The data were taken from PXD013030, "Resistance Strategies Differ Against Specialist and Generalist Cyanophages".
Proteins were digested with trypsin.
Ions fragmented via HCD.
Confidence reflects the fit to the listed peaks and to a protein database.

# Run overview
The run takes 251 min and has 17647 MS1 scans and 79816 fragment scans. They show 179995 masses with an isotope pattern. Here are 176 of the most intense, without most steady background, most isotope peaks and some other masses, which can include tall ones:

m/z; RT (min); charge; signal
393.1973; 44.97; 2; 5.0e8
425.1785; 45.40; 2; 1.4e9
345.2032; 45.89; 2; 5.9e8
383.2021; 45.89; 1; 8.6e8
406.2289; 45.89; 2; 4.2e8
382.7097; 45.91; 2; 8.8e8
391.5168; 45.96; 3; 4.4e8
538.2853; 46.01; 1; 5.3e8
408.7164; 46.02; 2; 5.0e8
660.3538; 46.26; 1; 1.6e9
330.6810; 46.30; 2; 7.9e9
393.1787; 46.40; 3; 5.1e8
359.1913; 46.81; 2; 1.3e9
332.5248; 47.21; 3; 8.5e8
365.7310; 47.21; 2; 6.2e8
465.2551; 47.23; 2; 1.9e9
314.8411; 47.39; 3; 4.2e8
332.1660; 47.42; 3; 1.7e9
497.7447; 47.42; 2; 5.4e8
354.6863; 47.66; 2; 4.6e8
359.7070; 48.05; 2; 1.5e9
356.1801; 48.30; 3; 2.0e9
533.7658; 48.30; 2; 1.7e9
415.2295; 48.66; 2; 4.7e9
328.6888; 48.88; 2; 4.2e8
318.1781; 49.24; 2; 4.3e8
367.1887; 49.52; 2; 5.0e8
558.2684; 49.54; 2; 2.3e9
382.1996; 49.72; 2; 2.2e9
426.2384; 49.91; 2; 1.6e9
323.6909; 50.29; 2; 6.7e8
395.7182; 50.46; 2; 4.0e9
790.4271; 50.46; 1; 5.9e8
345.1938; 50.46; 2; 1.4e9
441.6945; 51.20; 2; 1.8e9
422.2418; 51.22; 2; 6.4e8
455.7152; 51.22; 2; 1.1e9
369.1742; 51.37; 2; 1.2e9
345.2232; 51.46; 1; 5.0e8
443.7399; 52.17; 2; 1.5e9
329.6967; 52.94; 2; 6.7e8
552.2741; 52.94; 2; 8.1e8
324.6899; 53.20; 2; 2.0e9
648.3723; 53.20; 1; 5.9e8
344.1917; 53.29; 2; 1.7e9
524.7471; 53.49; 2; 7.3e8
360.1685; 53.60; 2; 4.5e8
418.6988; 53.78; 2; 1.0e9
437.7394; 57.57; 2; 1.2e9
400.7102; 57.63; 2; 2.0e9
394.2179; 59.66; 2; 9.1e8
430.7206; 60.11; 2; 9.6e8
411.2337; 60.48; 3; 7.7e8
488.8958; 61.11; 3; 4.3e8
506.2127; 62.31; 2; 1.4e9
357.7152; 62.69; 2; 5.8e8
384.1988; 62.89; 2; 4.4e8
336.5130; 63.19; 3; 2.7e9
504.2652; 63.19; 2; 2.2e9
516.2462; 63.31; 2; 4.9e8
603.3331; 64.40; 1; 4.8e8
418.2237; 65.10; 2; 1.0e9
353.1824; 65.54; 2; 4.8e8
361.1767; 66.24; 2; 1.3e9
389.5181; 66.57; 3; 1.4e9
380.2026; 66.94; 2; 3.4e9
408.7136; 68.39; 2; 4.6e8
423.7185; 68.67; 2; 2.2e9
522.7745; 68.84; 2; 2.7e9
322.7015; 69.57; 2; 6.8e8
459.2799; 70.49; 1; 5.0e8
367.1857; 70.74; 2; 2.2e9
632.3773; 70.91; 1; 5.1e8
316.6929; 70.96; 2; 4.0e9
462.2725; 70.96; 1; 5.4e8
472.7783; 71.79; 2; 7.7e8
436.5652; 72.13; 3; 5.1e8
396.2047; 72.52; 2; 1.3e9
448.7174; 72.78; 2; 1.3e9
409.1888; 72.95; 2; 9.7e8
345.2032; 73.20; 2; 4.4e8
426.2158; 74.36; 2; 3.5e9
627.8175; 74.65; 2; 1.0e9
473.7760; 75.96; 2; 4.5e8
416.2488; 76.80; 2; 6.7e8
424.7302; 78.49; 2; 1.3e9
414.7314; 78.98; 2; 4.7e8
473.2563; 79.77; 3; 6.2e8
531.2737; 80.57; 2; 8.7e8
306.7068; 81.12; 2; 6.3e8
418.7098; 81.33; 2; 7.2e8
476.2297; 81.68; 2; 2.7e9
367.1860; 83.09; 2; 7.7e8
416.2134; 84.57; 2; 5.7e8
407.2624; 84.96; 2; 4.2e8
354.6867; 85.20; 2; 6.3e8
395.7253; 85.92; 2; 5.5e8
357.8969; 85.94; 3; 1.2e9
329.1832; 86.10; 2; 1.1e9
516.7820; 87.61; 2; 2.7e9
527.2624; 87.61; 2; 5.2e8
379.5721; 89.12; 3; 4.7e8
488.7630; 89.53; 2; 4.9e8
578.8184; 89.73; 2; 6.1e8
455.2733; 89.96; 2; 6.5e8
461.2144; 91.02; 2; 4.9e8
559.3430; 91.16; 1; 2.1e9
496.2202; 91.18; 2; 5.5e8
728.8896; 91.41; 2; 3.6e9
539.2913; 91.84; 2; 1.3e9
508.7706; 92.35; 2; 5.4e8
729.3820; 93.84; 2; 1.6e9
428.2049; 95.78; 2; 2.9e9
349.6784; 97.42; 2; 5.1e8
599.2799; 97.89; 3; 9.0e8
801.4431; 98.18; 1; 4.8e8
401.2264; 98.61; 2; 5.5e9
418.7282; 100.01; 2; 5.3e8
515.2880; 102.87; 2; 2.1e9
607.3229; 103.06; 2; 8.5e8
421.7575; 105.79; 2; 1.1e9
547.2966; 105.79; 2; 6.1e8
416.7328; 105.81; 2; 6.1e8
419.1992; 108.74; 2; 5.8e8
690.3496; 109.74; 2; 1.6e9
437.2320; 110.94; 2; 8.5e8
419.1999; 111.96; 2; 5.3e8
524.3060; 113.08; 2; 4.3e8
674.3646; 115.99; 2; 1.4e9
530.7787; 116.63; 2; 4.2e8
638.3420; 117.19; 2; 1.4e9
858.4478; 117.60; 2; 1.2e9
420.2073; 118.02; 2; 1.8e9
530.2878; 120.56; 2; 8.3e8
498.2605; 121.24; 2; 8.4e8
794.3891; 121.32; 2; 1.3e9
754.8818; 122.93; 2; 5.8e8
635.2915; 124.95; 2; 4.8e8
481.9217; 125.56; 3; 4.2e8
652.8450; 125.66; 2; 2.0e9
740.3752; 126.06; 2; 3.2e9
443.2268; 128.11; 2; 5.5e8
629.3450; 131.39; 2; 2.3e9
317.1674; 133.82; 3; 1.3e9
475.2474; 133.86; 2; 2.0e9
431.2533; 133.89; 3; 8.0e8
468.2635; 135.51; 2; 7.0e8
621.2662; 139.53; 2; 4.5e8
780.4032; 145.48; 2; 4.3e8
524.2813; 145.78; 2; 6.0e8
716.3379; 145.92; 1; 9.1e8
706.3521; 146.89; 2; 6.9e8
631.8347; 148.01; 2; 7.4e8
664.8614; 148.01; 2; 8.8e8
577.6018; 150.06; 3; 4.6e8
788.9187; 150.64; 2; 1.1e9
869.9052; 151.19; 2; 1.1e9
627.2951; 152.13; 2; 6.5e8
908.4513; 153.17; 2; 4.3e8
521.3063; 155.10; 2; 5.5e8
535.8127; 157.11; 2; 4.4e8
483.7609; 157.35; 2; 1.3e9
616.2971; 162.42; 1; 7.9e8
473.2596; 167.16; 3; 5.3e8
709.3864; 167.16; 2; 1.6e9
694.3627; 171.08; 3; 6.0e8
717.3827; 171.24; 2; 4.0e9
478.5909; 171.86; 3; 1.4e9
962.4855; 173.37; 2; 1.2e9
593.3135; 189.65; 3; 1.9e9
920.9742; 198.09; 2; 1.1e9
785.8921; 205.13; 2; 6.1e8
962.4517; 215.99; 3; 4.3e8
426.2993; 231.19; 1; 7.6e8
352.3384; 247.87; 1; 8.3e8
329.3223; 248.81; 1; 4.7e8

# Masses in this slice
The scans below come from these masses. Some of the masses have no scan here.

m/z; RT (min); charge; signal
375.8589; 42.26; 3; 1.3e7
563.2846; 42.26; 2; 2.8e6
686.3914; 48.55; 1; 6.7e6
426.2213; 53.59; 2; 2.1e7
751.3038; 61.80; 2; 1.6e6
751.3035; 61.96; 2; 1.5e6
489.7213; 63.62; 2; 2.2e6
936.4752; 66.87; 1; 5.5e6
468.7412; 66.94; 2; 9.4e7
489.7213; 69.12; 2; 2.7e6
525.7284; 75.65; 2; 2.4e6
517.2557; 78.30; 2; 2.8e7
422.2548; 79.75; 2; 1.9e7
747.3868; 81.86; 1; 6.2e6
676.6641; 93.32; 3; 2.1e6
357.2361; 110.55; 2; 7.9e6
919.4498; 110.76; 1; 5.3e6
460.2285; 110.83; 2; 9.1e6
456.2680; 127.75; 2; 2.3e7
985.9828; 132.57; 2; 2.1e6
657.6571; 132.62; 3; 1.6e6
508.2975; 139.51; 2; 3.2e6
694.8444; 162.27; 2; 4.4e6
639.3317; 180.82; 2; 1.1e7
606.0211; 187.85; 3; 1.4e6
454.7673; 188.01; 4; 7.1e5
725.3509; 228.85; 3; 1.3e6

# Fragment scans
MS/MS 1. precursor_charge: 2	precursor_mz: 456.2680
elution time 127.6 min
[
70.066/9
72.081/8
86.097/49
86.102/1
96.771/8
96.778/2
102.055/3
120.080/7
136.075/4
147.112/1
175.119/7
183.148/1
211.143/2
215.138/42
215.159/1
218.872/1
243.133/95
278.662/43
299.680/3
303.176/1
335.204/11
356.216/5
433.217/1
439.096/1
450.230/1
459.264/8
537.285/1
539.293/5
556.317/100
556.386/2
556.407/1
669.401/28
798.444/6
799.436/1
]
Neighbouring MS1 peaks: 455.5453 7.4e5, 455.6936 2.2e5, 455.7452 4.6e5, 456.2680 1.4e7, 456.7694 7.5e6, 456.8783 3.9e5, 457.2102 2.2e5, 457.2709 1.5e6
Fragment matches: [(70.07, "imm P"), (72.08, "imm V"), (86.10, "imm L/I"), (102.06, "imm E"), (175.12, "y1"), (183.15, "int. LP-CO"), (211.14, "int. LP"), (215.14, "a2"), (243.13, "b2"), (278.66, "y5++"), (303.18, "y2"), (335.20, "y6++"), (356.22, "b3"), (459.26, "y4"), (539.29, "y5-NH3"), (556.32, "y5"), (669.40, "y6"), (798.44, "y7")]
Putative peptide: LELPGVQR
Chance of being right: 0.99

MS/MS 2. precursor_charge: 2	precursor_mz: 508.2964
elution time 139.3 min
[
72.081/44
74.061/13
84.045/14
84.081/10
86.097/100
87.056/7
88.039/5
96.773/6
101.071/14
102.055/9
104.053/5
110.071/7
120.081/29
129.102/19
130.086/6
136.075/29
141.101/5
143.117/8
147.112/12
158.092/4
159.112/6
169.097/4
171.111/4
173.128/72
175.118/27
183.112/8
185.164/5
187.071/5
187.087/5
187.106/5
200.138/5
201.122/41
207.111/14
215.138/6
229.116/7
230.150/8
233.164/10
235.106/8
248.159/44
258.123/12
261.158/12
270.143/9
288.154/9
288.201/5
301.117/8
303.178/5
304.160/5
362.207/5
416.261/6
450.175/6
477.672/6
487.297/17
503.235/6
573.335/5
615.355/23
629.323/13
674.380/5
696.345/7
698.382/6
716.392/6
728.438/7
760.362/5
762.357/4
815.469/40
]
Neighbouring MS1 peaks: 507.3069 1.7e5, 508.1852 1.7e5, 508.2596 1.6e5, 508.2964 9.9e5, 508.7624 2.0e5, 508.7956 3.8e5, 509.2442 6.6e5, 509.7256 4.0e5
Fragment matches: [(84.05, "imm Q-NH3"), (86.10, "imm L/I"), (101.07, "imm Q"), (158.09, "y1-NH3"), (173.13, "a2"), (175.12, "y1"), (183.11, "b2-H2O"), (201.12, "b2"), (270.14, "b3-H2O"), (288.15, "b3"), (303.18, "y2"), (416.26, "y3"), (487.30, "y4"), (615.36, "y5"), (728.44, "y6"), (815.47, "y7")]
Putative peptide: SLSLQALQR
Chance of being right: 0.99

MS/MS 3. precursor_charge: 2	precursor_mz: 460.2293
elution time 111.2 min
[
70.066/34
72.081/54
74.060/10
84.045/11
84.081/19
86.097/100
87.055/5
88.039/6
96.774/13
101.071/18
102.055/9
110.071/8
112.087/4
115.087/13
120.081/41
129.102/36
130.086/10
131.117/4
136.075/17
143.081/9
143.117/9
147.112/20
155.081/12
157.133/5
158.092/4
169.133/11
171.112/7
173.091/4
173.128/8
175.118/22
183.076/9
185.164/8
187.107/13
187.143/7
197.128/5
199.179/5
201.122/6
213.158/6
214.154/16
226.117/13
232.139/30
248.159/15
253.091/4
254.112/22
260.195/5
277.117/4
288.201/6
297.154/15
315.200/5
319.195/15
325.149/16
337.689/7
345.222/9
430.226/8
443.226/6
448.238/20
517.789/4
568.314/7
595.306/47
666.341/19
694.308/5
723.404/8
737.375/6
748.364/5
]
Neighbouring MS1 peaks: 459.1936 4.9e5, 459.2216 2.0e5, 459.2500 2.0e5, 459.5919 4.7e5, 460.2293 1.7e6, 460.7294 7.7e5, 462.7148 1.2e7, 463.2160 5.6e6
Fragment matches: [(74.06, "imm T"), (84.05, "a1"), (84.08, "imm K-NH3"), (101.07, "imm Q"), (102.06, "imm E"), (120.08, "imm F"), (129.10, "y1-H2O"), (130.09, "y1-NH3"), (147.11, "y1"), (155.08, "a2"), (183.08, "b2"), (226.12, "a3"), (248.16, "y2"), (254.11, "b3"), (297.15, "a4"), (319.20, "y3"), (325.15, "b4"), (430.23, "y4-H2O"), (448.24, "y4"), (595.31, "y5"), (666.34, "y6"), (737.38, "y7")]
Putative peptide: [-17.0265]-QAAAFEATK
Chance of being right: 0.99

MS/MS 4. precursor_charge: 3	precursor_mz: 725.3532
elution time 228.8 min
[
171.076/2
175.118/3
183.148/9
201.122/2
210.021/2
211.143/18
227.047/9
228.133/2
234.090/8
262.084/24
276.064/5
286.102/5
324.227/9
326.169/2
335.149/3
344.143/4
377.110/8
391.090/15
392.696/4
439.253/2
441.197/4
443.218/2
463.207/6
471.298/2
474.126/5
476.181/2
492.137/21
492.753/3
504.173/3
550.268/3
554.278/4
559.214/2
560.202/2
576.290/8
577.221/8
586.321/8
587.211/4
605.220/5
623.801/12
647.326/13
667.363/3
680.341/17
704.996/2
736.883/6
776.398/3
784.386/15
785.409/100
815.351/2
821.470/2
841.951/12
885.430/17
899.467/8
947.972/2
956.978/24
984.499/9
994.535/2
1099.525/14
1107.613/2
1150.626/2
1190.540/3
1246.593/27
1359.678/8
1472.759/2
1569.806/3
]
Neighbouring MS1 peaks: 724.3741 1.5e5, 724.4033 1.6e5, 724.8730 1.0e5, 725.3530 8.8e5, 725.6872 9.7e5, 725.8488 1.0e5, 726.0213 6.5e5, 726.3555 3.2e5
Fragment matches: [(175.12, "y1"), (183.15, "int. LP-CO"), (201.12, "int. VT"), (211.14, "int. LP"), (234.09, "a2"), (262.08, "b2"), (276.06, "int. C[+57.0215]D"), (324.23, "int. LPL"), (326.17, "int. DLP"), (335.15, "y2"), (344.14, "int. DDL"), (377.11, "b3"), (391.09, "int. C[+57.0215]DD"), (392.70, "y6++"), (439.25, "int. DLPL"), (441.20, "int. DDLP"), (443.22, "y7++"), (463.21, "y3"), (474.13, "b4-H2O"), (492.14, "b4"), (492.75, "y8++"), (504.17, "int. C[+57.0215]DDL"), (550.27, "y9++"), (576.29, "y4"), (577.22, "a5"), (586.32, "int. PLIFD"), (587.21, "b5-H2O"), (605.22, "b5"), (623.80, "y10++"), (647.33, "y5"), (680.34, "y11++"), (736.88, "y12++"), (776.40, "y13-H2O++"), (784.39, "y6"), (785.41, "y13++"), (815.35, "b7"), (841.95, "y14++"), (885.43, "y7"), (899.47, "y15++"), (947.97, "y16-H2O++"), (956.98, "y16++"), (984.50, "y8"), (1099.53, "y9"), (1190.54, "b10"), (1246.59, "y10"), (1359.68, "y11"), (1472.76, "y12"), (1569.81, "y13")]
Putative peptide: TC[+57.0215]DDLPLIFDVTHALQC[+57.0215]R
Chance of being right: 0.99

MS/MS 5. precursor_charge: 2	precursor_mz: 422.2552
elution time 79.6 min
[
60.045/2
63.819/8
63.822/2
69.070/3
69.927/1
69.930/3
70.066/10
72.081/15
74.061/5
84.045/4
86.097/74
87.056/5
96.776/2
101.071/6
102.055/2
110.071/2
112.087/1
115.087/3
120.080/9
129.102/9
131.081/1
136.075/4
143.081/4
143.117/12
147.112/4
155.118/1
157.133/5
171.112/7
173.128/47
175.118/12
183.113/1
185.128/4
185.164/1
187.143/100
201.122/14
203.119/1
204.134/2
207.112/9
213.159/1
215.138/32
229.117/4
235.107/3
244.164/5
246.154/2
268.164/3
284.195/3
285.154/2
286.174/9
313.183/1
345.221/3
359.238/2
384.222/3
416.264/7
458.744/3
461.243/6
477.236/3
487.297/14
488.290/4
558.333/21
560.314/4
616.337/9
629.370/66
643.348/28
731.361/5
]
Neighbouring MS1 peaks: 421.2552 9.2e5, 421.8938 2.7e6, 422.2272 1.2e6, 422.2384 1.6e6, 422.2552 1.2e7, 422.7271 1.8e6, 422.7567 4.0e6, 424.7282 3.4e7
Fragment matches: [(72.08, "imm V"), (74.06, "a1"), (86.10, "imm L/I"), (112.09, "imm R-NH3"), (115.09, "int. AA-CO"), (143.08, "int. AA"), (143.12, "int. AV-CO"), (157.13, "int. LA-CO"), (171.11, "int. AV"), (175.12, "y1"), (185.13, "int. LA"), (187.14, "a2"), (215.14, "b2"), (246.15, "y2"), (268.16, "b3-H2O"), (285.15, "int. AAAA"), (286.17, "b3"), (313.18, "int. AAAV"), (345.22, "y3"), (416.26, "y4"), (487.30, "y5"), (558.33, "y6"), (629.37, "y7")]
Putative peptide: TLAAAAVAR
Chance of being right: 0.99

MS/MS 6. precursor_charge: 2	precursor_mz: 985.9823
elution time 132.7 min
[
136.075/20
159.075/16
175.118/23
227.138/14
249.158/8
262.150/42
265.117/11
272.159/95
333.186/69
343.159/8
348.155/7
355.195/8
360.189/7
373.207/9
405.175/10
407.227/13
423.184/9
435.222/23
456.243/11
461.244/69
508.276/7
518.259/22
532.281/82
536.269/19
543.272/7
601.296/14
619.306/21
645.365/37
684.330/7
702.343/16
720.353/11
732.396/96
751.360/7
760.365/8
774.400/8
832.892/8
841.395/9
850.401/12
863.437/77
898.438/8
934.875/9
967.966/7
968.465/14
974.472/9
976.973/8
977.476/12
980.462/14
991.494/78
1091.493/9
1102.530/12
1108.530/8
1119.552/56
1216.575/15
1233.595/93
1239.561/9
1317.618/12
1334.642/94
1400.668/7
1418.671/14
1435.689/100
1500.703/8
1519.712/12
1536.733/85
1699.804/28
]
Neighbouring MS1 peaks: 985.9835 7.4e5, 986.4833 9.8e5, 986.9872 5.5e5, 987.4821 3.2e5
Fragment matches: [(136.08, "imm Y"), (159.08, "b2"), (175.12, "y1"), (262.15, "y2"), (265.12, "int. YT"), (272.16, "b3"), (333.19, "y3"), (407.23, "a4"), (435.22, "b4"), (461.24, "y4"), (508.28, "a5"), (518.26, "b5-H2O"), (532.28, "y5"), (536.27, "b5"), (619.31, "b6-H2O"), (645.37, "y6"), (720.35, "b7-H2O"), (732.40, "y7"), (760.37, "y14-NH3++"), (841.40, "y15-H2O++"), (850.40, "y15++"), (863.44, "y8"), (898.44, "y16-NH3++"), (974.47, "y9-NH3"), (976.97, "prec-H2O++"), (977.48, "prec-H2O++ isotope"), (980.46, "b9"), (991.49, "y9"), (1091.49, "b10-NH3"), (1102.53, "y10-NH3"), (1108.53, "b10"), (1119.55, "y10"), (1216.58, "y11-NH3"), (1233.60, "y11"), (1239.56, "b11"), (1317.62, "y12-NH3"), (1334.64, "y12"), (1418.67, "y13-NH3"), (1435.69, "y13"), (1519.71, "y14-NH3"), (1536.73, "y14"), (1699.80, "y15")]
Putative peptide: SAIYTTTNQQMSLAQASR
Chance of being right: 0.99

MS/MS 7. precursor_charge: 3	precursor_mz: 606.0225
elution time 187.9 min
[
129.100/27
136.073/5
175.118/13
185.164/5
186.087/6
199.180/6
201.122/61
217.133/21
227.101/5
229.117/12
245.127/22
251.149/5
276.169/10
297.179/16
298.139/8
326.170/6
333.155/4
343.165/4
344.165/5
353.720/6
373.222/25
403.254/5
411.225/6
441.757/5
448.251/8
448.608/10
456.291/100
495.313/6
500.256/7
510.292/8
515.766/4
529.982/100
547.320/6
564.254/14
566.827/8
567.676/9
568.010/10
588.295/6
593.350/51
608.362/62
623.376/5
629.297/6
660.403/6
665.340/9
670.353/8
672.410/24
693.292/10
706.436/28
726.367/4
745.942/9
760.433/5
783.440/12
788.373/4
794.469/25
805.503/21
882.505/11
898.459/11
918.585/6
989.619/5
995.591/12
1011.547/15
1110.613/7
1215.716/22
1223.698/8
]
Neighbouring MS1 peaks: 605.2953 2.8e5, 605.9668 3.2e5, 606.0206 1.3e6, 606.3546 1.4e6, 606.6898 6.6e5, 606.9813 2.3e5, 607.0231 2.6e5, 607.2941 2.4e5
Fragment matches: [(175.12, "y1"), (201.12, "a2"), (217.13, "int. PF-CO"), (227.10, "int. PE"), (229.12, "b2"), (245.13, "int. PF"), (251.15, "int. LH"), (276.17, "int. FK"), (297.18, "y5++"), (298.14, "int. PEA"), (326.17, "b3"), (353.72, "y6++"), (373.22, "int. PFK"), (403.25, "y7++"), (411.23, "int. PEAI"), (456.29, "y4"), (495.31, "y9++"), (510.29, "int. PEAIV"), (529.98, "y14+++"), (567.68, "y15+++"), (568.01, "y15+++ isotope"), (593.35, "y5"), (608.36, "y11++"), (623.38, "int. PEAIVL"), (670.35, "int. PFKPEA"), (672.41, "y12++"), (706.44, "y6"), (745.94, "y13++"), (794.47, "y14++"), (805.50, "y7"), (898.46, "b8"), (918.59, "y8"), (989.62, "y9"), (1011.55, "b9"), (1110.61, "b10"), (1215.72, "y11"), (1223.70, "b11")]
Putative peptide: DLPFKPEAIVLHPLAR
Chance of being right: 0.99

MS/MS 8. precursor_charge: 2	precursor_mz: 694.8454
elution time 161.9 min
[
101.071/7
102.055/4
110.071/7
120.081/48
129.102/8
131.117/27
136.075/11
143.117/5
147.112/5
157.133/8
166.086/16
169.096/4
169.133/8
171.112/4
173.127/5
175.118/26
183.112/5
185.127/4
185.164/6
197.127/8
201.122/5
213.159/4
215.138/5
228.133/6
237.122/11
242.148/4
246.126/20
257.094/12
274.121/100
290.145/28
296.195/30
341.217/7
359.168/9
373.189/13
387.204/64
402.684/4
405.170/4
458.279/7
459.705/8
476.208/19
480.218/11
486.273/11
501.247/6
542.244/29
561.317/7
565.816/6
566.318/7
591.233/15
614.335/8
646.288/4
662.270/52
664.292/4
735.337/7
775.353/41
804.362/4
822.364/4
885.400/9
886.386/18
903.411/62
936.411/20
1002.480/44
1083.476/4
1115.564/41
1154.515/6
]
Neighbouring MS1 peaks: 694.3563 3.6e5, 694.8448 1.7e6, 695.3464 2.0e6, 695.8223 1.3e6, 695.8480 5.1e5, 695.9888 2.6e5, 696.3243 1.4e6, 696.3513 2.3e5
Fragment matches: [(101.07, "imm Q"), (157.13, "int. IA-CO"), (175.12, "y1"), (185.13, "int. IA"), (185.16, "int. LV-CO"), (213.16, "int. LV"), (228.13, "int. VQ"), (242.15, "int. QI"), (246.13, "a2"), (274.12, "b2"), (290.15, "y2"), (341.22, "int. LVQ"), (373.19, "int. C[+57.0215]LV"), (387.20, "b3"), (405.17, "y3"), (458.28, "a4"), (476.21, "y4"), (486.27, "b4"), (501.25, "int. C[+57.0215]LVQ"), (591.23, "y5"), (614.34, "b5"), (662.27, "y6"), (775.35, "y7"), (885.40, "y8-H2O"), (886.39, "y8-NH3"), (903.41, "y8"), (1002.48, "y9"), (1115.56, "y10")]
Putative peptide: LC[+57.0215]LVQIADADDR
Chance of being right: 0.99

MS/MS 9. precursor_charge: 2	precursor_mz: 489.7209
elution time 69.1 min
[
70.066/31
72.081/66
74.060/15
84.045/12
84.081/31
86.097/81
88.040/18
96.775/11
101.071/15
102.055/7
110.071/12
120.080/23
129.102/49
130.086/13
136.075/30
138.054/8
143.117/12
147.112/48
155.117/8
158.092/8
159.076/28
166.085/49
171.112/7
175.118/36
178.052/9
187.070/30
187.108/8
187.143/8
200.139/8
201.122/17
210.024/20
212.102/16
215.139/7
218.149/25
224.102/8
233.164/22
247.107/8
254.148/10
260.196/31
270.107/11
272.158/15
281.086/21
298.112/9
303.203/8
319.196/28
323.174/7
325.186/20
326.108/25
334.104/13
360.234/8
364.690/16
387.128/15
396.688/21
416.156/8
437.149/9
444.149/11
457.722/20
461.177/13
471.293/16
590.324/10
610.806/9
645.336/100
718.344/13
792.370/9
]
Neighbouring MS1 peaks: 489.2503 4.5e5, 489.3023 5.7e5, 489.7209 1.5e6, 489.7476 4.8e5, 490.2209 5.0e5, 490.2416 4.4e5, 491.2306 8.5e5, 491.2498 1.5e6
Fragment matches: [(70.07, "imm P"), (72.08, "imm V"), (84.08, "imm K-NH3"), (88.04, "a1"), (129.10, "y1-H2O"), (130.09, "y1-NH3"), (147.11, "y1"), (159.08, "a2"), (187.07, "b2"), (270.11, "b3-CH4SO"), (303.20, "y3"), (323.17, "y6++"), (334.10, "b3"), (364.69, "y7-CH4SO++"), (396.69, "y7++"), (457.72, "prec-CH4SO++"), (645.34, "y6"), (792.37, "y7")]
Putative peptide: DAM[+15.9949]PNMGVK
Chance of being right: 0.95

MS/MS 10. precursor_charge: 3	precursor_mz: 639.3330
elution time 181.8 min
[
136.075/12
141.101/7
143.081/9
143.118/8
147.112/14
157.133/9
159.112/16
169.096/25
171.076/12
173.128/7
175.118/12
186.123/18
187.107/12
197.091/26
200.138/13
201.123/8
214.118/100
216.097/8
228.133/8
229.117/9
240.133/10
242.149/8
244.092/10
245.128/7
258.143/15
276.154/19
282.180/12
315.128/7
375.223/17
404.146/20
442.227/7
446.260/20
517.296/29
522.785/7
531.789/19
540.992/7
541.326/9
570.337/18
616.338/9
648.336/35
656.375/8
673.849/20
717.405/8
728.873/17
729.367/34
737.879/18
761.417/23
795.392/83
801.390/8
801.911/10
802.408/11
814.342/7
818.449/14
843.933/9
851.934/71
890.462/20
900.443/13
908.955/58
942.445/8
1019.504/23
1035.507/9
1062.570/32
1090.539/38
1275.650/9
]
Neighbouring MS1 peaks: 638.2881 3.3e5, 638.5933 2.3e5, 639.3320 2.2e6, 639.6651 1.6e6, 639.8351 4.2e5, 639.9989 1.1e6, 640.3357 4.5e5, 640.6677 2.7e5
Fragment matches: [(143.08, "int. AA"), (147.11, "y1"), (186.12, "a2"), (197.09, "b2-NH3"), (200.14, "int. NI-CO"), (201.12, "int. ID-CO"), (214.12, "b2"), (216.10, "int. DQ-CO"), (228.13, "int. NI"), (229.12, "int. ID"), (242.15, "int. AAV"), (244.09, "int. DQ"), (245.13, "int. LM"), (258.14, "y2-H2O"), (276.15, "y2"), (315.13, "int. DQA"), (375.22, "y3"), (442.23, "b4"), (446.26, "y4"), (517.30, "y5"), (648.34, "y6"), (673.85, "y12++"), (728.87, "y13-H2O++"), (729.37, "y13-NH3++"), (737.88, "y13++"), (761.42, "y7"), (795.39, "y14++"), (851.93, "y15++"), (890.46, "y8"), (900.44, "y16-NH3++"), (908.96, "y16++"), (1019.50, "y9"), (1090.54, "y10"), (1275.65, "y11")]
Putative peptide: VNIDQAK[+57.0215]AEELMAAVEK
Chance of being right: 0.90

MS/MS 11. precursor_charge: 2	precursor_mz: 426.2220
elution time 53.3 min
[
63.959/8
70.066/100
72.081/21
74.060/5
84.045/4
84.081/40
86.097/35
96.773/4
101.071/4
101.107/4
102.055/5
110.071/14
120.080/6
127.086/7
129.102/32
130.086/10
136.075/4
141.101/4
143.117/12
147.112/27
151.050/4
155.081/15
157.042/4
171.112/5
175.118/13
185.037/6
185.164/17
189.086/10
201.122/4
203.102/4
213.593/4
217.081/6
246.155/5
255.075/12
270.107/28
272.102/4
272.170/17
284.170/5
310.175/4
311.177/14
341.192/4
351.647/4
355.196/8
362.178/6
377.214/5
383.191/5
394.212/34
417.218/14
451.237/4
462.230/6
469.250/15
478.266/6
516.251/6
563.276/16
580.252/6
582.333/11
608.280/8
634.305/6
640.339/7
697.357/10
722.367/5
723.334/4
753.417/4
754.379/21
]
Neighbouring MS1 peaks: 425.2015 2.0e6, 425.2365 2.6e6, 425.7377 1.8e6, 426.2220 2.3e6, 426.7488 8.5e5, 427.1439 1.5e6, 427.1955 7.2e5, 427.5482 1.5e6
Fragment matches: [(70.07, "imm P"), (84.08, "imm K-NH3"), (86.10, "imm L/I"), (101.11, "imm K"), (110.07, "imm H"), (127.09, "a2"), (129.10, "y1-H2O"), (130.09, "y1-NH3"), (143.12, "int. LG-CO"), (147.11, "y1"), (155.08, "b2"), (171.11, "int. LG"), (270.11, "b3"), (284.17, "y2"), (341.19, "y3"), (355.20, "a4"), (383.19, "b4"), (417.22, "prec-H2O++"), (469.25, "y5"), (582.33, "y6"), (697.36, "y7"), (754.38, "y8")]
Putative peptide: PGDLGAGHK
Chance of being right: 0.99

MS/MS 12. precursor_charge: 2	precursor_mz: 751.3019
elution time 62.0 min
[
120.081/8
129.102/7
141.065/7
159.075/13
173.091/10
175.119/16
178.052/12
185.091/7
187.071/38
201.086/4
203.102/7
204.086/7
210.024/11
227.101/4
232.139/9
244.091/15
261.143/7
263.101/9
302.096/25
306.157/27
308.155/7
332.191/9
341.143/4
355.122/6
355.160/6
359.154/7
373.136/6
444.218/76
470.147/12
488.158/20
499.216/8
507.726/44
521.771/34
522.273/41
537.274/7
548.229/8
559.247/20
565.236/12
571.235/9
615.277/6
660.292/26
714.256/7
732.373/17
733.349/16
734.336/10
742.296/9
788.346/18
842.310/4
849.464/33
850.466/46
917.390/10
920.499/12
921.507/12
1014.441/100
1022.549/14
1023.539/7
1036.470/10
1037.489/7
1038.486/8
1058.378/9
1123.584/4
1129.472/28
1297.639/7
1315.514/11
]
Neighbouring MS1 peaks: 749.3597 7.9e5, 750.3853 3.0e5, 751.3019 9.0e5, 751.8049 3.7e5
Fragment matches: [(159.08, "a2"), (187.07, "b2"), (227.10, "int. PE"), (232.14, "y2"), (244.09, "b3"), (302.10, "int. GED"), (341.14, "int. EQT-H2O"), (355.12, "b4-H2O"), (355.16, "int. PEQ"), (359.15, "int. EQT"), (373.14, "b4"), (444.22, "y4"), (470.15, "b5-H2O"), (488.16, "b5"), (499.22, "y9-NH3++"), (507.73, "y9++"), (559.25, "y5"), (565.24, "y10++"), (571.24, "int. PEQTD"), (660.29, "y6"), (714.26, "b7"), (742.30, "prec-H2O++"), (788.35, "y7"), (842.31, "b8"), (917.39, "y8"), (1014.44, "y9"), (1058.38, "b10"), (1129.47, "y10"), (1315.51, "y12")]
Putative peptide: GEGEDPEQTDPDRG
Chance of being right: 0.99

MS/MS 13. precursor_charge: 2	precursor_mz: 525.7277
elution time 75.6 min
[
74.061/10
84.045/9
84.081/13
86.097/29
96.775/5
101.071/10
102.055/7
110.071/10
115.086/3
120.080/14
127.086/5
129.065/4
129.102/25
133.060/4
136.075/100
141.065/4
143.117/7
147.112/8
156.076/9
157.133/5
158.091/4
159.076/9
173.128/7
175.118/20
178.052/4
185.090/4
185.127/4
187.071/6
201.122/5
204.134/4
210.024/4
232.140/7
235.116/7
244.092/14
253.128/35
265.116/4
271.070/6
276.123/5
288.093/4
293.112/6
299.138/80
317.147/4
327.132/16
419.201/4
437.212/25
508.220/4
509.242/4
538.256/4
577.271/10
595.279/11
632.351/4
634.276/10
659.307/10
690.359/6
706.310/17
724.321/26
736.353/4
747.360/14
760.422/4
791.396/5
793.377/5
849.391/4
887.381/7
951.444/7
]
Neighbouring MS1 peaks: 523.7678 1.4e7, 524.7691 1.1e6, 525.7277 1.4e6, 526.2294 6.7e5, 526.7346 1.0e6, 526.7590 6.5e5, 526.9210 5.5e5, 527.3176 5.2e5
Fragment matches: [(74.06, "imm T"), (84.05, "imm E-H2O"), (102.06, "imm E"), (110.07, "imm H"), (136.08, "imm Y"), (141.07, "int. GT-H2O"), (156.08, "y1"), (159.08, "int. GT"), (185.09, "int. PS"), (187.07, "int. EG"), (235.12, "y2-H2O"), (253.13, "y2"), (265.12, "int. YE-CO"), (293.11, "int. YE"), (299.14, "a2"), (327.13, "b2"), (419.20, "y4-H2O"), (437.21, "y4"), (538.26, "y5"), (577.27, "y6-H2O"), (595.28, "y6"), (706.31, "y7-H2O"), (724.32, "y7"), (887.38, "y8")]
Putative peptide: YYEGTPSPH
Chance of being right: 0.99

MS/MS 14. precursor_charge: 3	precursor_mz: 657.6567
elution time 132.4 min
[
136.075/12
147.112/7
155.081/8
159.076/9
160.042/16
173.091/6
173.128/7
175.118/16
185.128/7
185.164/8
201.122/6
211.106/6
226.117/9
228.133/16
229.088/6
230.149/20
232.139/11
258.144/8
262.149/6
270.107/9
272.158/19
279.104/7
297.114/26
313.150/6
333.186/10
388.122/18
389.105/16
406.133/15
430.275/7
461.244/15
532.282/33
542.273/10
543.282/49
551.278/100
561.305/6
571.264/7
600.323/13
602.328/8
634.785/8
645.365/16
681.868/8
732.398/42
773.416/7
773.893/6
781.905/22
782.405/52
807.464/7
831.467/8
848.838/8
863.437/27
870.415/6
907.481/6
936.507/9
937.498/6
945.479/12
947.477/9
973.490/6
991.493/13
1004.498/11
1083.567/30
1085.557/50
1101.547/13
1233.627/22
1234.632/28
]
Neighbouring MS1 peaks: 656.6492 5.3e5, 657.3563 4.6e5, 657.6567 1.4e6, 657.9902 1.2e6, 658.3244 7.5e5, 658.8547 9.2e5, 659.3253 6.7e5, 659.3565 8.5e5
The same neutral mass as scan 6, in a different charge state and at about the same time. Shared peaks include scan 6's y2, y3, y4, y5, y6, y7, y8 and y9.
Fragment matches: [(136.08, "imm Y"), (159.08, "b2"), (175.12, "y1"), (262.15, "y2"), (272.16, "b3"), (333.19, "y3"), (461.24, "y4"), (532.28, "y5"), (551.28, "y10-H2O++"), (645.37, "y6"), (732.40, "y7"), (863.44, "y8"), (973.49, "y9-H2O"), (991.49, "y9"), (1101.55, "y10-H2O")]
Putative peptide: SAIYTTTNQQMSLAQASR
Chance of being right: 0.99

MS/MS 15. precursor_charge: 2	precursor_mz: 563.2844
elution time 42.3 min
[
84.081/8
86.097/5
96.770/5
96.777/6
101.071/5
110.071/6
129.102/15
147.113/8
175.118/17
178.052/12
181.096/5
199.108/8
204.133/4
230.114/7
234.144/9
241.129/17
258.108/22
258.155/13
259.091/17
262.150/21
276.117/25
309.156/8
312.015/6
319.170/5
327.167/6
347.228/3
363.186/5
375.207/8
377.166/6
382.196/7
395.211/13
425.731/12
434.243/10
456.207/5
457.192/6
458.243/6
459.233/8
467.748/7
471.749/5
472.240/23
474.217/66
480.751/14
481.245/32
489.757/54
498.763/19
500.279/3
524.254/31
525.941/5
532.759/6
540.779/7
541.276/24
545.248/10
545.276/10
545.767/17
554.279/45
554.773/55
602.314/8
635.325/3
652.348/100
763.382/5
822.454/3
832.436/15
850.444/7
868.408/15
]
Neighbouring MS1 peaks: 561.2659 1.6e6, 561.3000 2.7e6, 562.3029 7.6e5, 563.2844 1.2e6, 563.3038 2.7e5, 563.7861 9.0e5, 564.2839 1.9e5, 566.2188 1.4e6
Fragment matches: [(84.08, "imm K-NH3"), (101.07, "imm Q"), (110.07, "imm H"), (181.10, "int. PT-H2O"), (199.11, "int. PT"), (230.11, "int. TQ"), (241.13, "b2-NH3"), (258.11, "y2-H2O"), (258.16, "b2"), (259.09, "y2-NH3"), (276.12, "y2"), (309.16, "int. PTQ-H2O"), (327.17, "int. PTQ"), (375.21, "b6++"), (377.17, "y3"), (395.21, "b3"), (425.73, "b7++"), (456.21, "y4-H2O"), (457.19, "y4-NH3"), (474.22, "y4"), (480.75, "b8-H2O++"), (481.25, "b8-NH3++"), (489.76, "b8++"), (524.25, "b4"), (554.28, "prec-H2O++"), (554.77, "prec-NH3++"), (602.31, "y5"), (635.33, "b5-NH3"), (652.35, "b5"), (822.45, "a7"), (832.44, "b7-H2O"), (850.44, "b7"), (868.41, "y7")]
Putative peptide: TRHEKPTQE
Chance of being right: 0.99

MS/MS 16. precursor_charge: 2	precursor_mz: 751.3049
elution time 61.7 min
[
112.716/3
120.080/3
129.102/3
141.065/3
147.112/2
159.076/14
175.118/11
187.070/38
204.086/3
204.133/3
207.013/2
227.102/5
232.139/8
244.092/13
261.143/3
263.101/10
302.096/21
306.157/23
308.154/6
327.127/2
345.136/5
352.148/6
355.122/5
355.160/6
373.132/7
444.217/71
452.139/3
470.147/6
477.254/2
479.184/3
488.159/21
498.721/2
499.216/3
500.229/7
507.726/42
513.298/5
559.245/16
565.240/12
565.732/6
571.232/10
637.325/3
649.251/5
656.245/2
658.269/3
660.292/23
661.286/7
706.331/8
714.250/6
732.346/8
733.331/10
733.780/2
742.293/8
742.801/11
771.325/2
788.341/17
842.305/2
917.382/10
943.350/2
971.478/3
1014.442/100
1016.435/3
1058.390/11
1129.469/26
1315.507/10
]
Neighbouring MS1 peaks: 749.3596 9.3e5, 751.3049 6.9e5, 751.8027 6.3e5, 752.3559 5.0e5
Same precursor as scan 12 and at about the same time. Recurring here: scan 12's y5, y6, y7, y8, y9, y9++, y10 and y10++.
Fragment matches: [(159.08, "a2"), (187.07, "b2"), (227.10, "int. PE"), (232.14, "y2"), (244.09, "b3"), (302.10, "int. GED"), (345.14, "a4"), (355.12, "b4-H2O"), (355.16, "int. PEQ"), (373.13, "b4"), (444.22, "y4"), (470.15, "b5-H2O"), (488.16, "b5"), (498.72, "y9-H2O++"), (499.22, "y9-NH3++"), (507.73, "y9++"), (559.25, "y5"), (565.24, "y10++"), (571.23, "int. PEQTD"), (658.27, "y12++"), (660.29, "y6"), (714.25, "b7"), (742.29, "prec-H2O++"), (742.80, "prec-H2O++ isotope"), (771.33, "y7-NH3"), (788.34, "y7"), (842.31, "b8"), (917.38, "y8"), (943.35, "b9"), (1014.44, "y9"), (1058.39, "b10"), (1129.47, "y10")]
Putative peptide: GEGEDPEQTDPDRG
Chance of being right: 0.99

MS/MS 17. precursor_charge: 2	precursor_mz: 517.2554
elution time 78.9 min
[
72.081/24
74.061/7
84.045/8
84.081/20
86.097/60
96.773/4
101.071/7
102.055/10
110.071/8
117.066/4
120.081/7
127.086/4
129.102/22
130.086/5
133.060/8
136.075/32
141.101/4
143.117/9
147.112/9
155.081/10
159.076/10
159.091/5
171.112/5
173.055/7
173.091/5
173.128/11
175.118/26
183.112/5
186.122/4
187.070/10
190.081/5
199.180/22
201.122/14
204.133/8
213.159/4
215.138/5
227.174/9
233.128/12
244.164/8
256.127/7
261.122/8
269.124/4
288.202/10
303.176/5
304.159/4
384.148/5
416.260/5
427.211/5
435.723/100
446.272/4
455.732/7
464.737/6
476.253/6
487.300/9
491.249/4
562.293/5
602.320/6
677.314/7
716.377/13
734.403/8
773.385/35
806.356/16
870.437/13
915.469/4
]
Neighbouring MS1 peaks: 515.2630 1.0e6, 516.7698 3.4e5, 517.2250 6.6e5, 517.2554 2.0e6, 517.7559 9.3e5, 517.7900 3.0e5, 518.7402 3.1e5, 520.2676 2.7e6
Fragment matches: [(84.05, "imm Q-NH3"), (86.10, "imm L/I"), (101.07, "imm Q"), (127.09, "int. PG-CO"), (136.08, "imm Y"), (155.08, "int. PG"), (159.08, "int. DA-CO"), (175.12, "y1"), (187.07, "int. DA"), (233.13, "a2"), (261.12, "b2"), (269.12, "int. PGN"), (303.18, "y2"), (384.15, "int. PGND"), (416.26, "y3"), (427.21, "y8-NH3++"), (435.72, "y8++"), (487.30, "y4"), (602.32, "y5"), (773.39, "y7"), (870.44, "y8")]
Putative peptide: YPGNDAIQR
Chance of being right: 0.99

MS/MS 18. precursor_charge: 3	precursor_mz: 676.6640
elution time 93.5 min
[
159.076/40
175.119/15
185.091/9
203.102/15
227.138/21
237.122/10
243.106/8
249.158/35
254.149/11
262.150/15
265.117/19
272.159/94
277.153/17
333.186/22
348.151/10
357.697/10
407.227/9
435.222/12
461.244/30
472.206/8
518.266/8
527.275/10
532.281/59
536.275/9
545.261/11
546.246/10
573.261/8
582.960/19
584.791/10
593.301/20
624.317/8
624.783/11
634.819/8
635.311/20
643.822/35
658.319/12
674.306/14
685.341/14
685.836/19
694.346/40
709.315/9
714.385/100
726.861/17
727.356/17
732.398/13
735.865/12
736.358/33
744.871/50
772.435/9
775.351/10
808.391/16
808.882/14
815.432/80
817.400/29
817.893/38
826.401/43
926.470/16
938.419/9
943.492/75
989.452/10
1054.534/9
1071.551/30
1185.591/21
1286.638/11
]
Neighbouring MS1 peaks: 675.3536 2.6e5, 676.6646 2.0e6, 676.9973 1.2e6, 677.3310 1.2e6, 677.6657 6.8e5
Fragment matches: nothing assigned
Putative peptide: unassigned

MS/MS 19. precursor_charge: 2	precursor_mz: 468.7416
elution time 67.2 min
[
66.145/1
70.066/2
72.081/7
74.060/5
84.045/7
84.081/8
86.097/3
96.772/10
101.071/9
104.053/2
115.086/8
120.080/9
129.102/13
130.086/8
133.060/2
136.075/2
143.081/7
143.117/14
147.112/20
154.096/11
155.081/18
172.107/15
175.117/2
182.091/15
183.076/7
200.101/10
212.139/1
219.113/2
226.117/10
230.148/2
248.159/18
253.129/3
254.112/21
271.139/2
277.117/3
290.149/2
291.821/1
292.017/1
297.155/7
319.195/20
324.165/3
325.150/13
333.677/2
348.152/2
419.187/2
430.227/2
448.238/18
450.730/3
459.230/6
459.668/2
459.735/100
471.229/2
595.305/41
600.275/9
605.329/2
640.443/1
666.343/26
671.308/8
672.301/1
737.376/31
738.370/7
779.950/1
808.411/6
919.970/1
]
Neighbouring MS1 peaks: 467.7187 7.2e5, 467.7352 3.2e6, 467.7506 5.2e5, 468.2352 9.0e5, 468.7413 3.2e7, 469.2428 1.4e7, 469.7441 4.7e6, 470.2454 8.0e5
Against scan 3, the neutral mass is about 17.02 Da heavier. The peaks in common include that scan's y1, y2, y3, y4, y5, y6 and y7. Moved by the same mass: scan 3's b2 to 200.10, b3 to 271.14.
Fragment matches: [(74.06, "imm T"), (84.05, "imm E-H2O"), (84.08, "imm K-NH3"), (101.07, "a1"), (115.09, "int. AA-CO"), (120.08, "imm F"), (129.10, "y1-H2O"), (130.09, "y1-NH3"), (143.08, "int. AA"), (147.11, "y1"), (172.11, "a2"), (182.09, "b2-H2O"), (183.08, "b2-NH3"), (200.10, "b2"), (219.11, "int. AF"), (230.15, "y2-H2O"), (248.16, "y2"), (253.13, "b3-H2O"), (254.11, "b3-NH3"), (271.14, "b3"), (277.12, "int. FE"), (290.15, "int. AAF"), (319.20, "y3"), (324.17, "b4-H2O"), (325.15, "b4-NH3"), (333.68, "y6++"), (348.15, "int. AFE"), (430.23, "y4-H2O"), (448.24, "y4"), (459.74, "prec-H2O++"), (471.23, "b5-H2O"), (595.31, "y5"), (600.28, "b6-H2O"), (666.34, "y6"), (671.31, "b7-H2O"), (672.30, "b7-NH3"), (737.38, "y7"), (808.41, "y8")]
Putative peptide: QAAAFEATK
Chance of being right: 0.99

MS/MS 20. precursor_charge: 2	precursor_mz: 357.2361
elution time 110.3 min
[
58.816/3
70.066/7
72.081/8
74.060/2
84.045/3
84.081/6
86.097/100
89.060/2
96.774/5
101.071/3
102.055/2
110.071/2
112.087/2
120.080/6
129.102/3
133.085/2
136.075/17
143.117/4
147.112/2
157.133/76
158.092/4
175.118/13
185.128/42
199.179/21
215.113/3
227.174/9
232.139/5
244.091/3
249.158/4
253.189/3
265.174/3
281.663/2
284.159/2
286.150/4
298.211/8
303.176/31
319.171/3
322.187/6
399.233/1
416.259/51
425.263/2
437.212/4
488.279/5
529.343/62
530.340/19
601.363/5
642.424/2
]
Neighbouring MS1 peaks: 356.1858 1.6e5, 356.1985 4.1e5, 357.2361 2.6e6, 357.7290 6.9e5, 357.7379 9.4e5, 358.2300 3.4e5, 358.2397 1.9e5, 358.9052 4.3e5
Fragment matches: [(86.10, "imm L/I"), (112.09, "imm R-NH3"), (157.13, "int. IA-CO"), (158.09, "y1-NH3"), (175.12, "y1"), (185.13, "int. IA"), (199.18, "a2"), (215.11, "y2-NH3"), (227.17, "b2"), (232.14, "y2"), (286.15, "y3-NH3"), (298.21, "b3"), (303.18, "y3"), (399.23, "y4-NH3"), (416.26, "y4")]
Putative peptide: LIALAGR
Chance of being right: 0.95

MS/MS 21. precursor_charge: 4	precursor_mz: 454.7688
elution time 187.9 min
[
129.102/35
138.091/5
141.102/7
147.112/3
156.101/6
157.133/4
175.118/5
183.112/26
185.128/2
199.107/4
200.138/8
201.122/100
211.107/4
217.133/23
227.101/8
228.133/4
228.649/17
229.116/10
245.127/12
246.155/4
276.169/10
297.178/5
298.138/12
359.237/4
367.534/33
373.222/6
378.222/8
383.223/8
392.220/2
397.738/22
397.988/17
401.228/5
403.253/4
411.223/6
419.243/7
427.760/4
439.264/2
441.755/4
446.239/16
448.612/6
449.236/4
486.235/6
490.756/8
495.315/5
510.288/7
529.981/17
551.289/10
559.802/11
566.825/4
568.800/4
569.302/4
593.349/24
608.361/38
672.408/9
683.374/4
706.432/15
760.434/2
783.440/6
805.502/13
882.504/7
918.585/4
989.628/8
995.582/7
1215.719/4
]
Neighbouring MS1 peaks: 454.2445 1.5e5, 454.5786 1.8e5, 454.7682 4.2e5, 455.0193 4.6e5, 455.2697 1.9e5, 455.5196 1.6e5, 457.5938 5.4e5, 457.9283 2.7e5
The same neutral mass as scan 7, at another charge and at about the same time. Recurring here: scan 7's y7++, y8, y9, y9++, y11, y11++, y12++ and y14+++.
Fragment matches: [(157.13, "int. AI-CO"), (175.12, "y1"), (185.13, "int. AI"), (199.11, "int. PE-CO"), (201.12, "a2"), (211.11, "b2-H2O"), (217.13, "int. PF-CO"), (227.10, "int. PE"), (228.65, "y4++"), (229.12, "b2"), (245.13, "int. PF"), (246.16, "y2"), (276.17, "int. FK"), (297.18, "y5++"), (298.14, "int. PEA"), (359.24, "y3"), (373.22, "int. PFK"), (397.74, "y14++++"), (397.99, "y14++++ isotope"), (403.25, "y7++"), (411.22, "int. PEAI"), (439.26, "y4-NH3"), (448.61, "y12+++"), (495.32, "y9++"), (510.29, "int. PEAIV"), (529.98, "y14+++"), (593.35, "y5"), (608.36, "y11++"), (672.41, "y12++"), (706.43, "y6"), (805.50, "y7"), (918.59, "y8"), (989.63, "y9"), (1215.72, "y11")]
Putative peptide: DLPFKPEAIVLHPLAR
Chance of being right: 0.99

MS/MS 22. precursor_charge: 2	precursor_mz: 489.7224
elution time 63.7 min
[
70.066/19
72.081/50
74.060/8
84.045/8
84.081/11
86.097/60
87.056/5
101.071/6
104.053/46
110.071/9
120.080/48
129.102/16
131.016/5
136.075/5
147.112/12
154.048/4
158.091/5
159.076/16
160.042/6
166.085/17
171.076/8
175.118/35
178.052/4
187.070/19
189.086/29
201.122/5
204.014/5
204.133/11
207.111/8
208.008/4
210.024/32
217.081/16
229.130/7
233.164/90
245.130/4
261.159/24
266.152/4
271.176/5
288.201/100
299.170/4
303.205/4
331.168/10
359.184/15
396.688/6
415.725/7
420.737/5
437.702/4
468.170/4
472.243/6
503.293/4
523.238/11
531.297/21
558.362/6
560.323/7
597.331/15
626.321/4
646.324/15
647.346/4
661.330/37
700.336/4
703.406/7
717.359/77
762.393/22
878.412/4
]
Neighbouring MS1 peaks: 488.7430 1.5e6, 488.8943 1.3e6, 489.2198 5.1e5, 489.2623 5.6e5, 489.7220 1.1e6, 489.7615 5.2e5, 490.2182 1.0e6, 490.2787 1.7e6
The same precursor as scan 9, but 5 min earlier. A modification may sit on another residue here, which would move the fragments between the two sites. The peaks in common include scan 9's b2, y1 and y7++.
Fragment matches: [(70.07, "imm P"), (72.08, "imm V"), (84.08, "imm K-NH3"), (87.06, "imm N"), (104.05, "imm M"), (129.10, "y1-H2O"), (147.11, "y1"), (159.08, "a2"), (187.07, "b2"), (299.17, "y6-CH4SO++"), (331.17, "y6++"), (396.69, "y7++"), (597.33, "y6-CH4SO"), (661.33, "y6")]
Putative peptide: DAMPNM[+15.9949]GVK
Chance of being right: 0.98

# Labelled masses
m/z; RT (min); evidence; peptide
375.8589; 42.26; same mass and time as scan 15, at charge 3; TRHEKPTQE
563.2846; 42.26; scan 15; TRHEKPTQE
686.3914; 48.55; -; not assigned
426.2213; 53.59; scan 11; PGDLGAGHK
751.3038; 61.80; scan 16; GEGEDPEQTDPDRG
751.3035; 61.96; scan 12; GEGEDPEQTDPDRG
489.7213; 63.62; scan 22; DAMPNM[+15.9949]GVK
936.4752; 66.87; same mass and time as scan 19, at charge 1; QAAAFEATK
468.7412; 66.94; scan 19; QAAAFEATK
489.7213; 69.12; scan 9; DAM[+15.9949]PNMGVK
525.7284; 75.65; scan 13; YYEGTPSPH
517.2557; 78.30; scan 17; YPGNDAIQR
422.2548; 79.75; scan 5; TLAAAAVAR
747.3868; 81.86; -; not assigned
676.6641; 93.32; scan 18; not assigned
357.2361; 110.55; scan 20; LIALAGR
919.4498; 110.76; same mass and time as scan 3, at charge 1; [-17.0265]-QAAAFEATK
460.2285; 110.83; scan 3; [-17.0265]-QAAAFEATK
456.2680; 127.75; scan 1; LELPGVQR
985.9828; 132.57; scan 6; SAIYTTTNQQMSLAQASR
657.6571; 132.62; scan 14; SAIYTTTNQQMSLAQASR
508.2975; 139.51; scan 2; SLSLQALQR
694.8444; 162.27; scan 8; LC[+57.0215]LVQIADADDR
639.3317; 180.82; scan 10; VNIDQAK[+57.0215]AEELMAAVEK
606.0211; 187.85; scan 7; DLPFKPEAIVLHPLAR
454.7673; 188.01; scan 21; DLPFKPEAIVLHPLAR
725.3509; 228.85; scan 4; TC[+57.0215]DDLPLIFDVTHALQC[+57.0215]R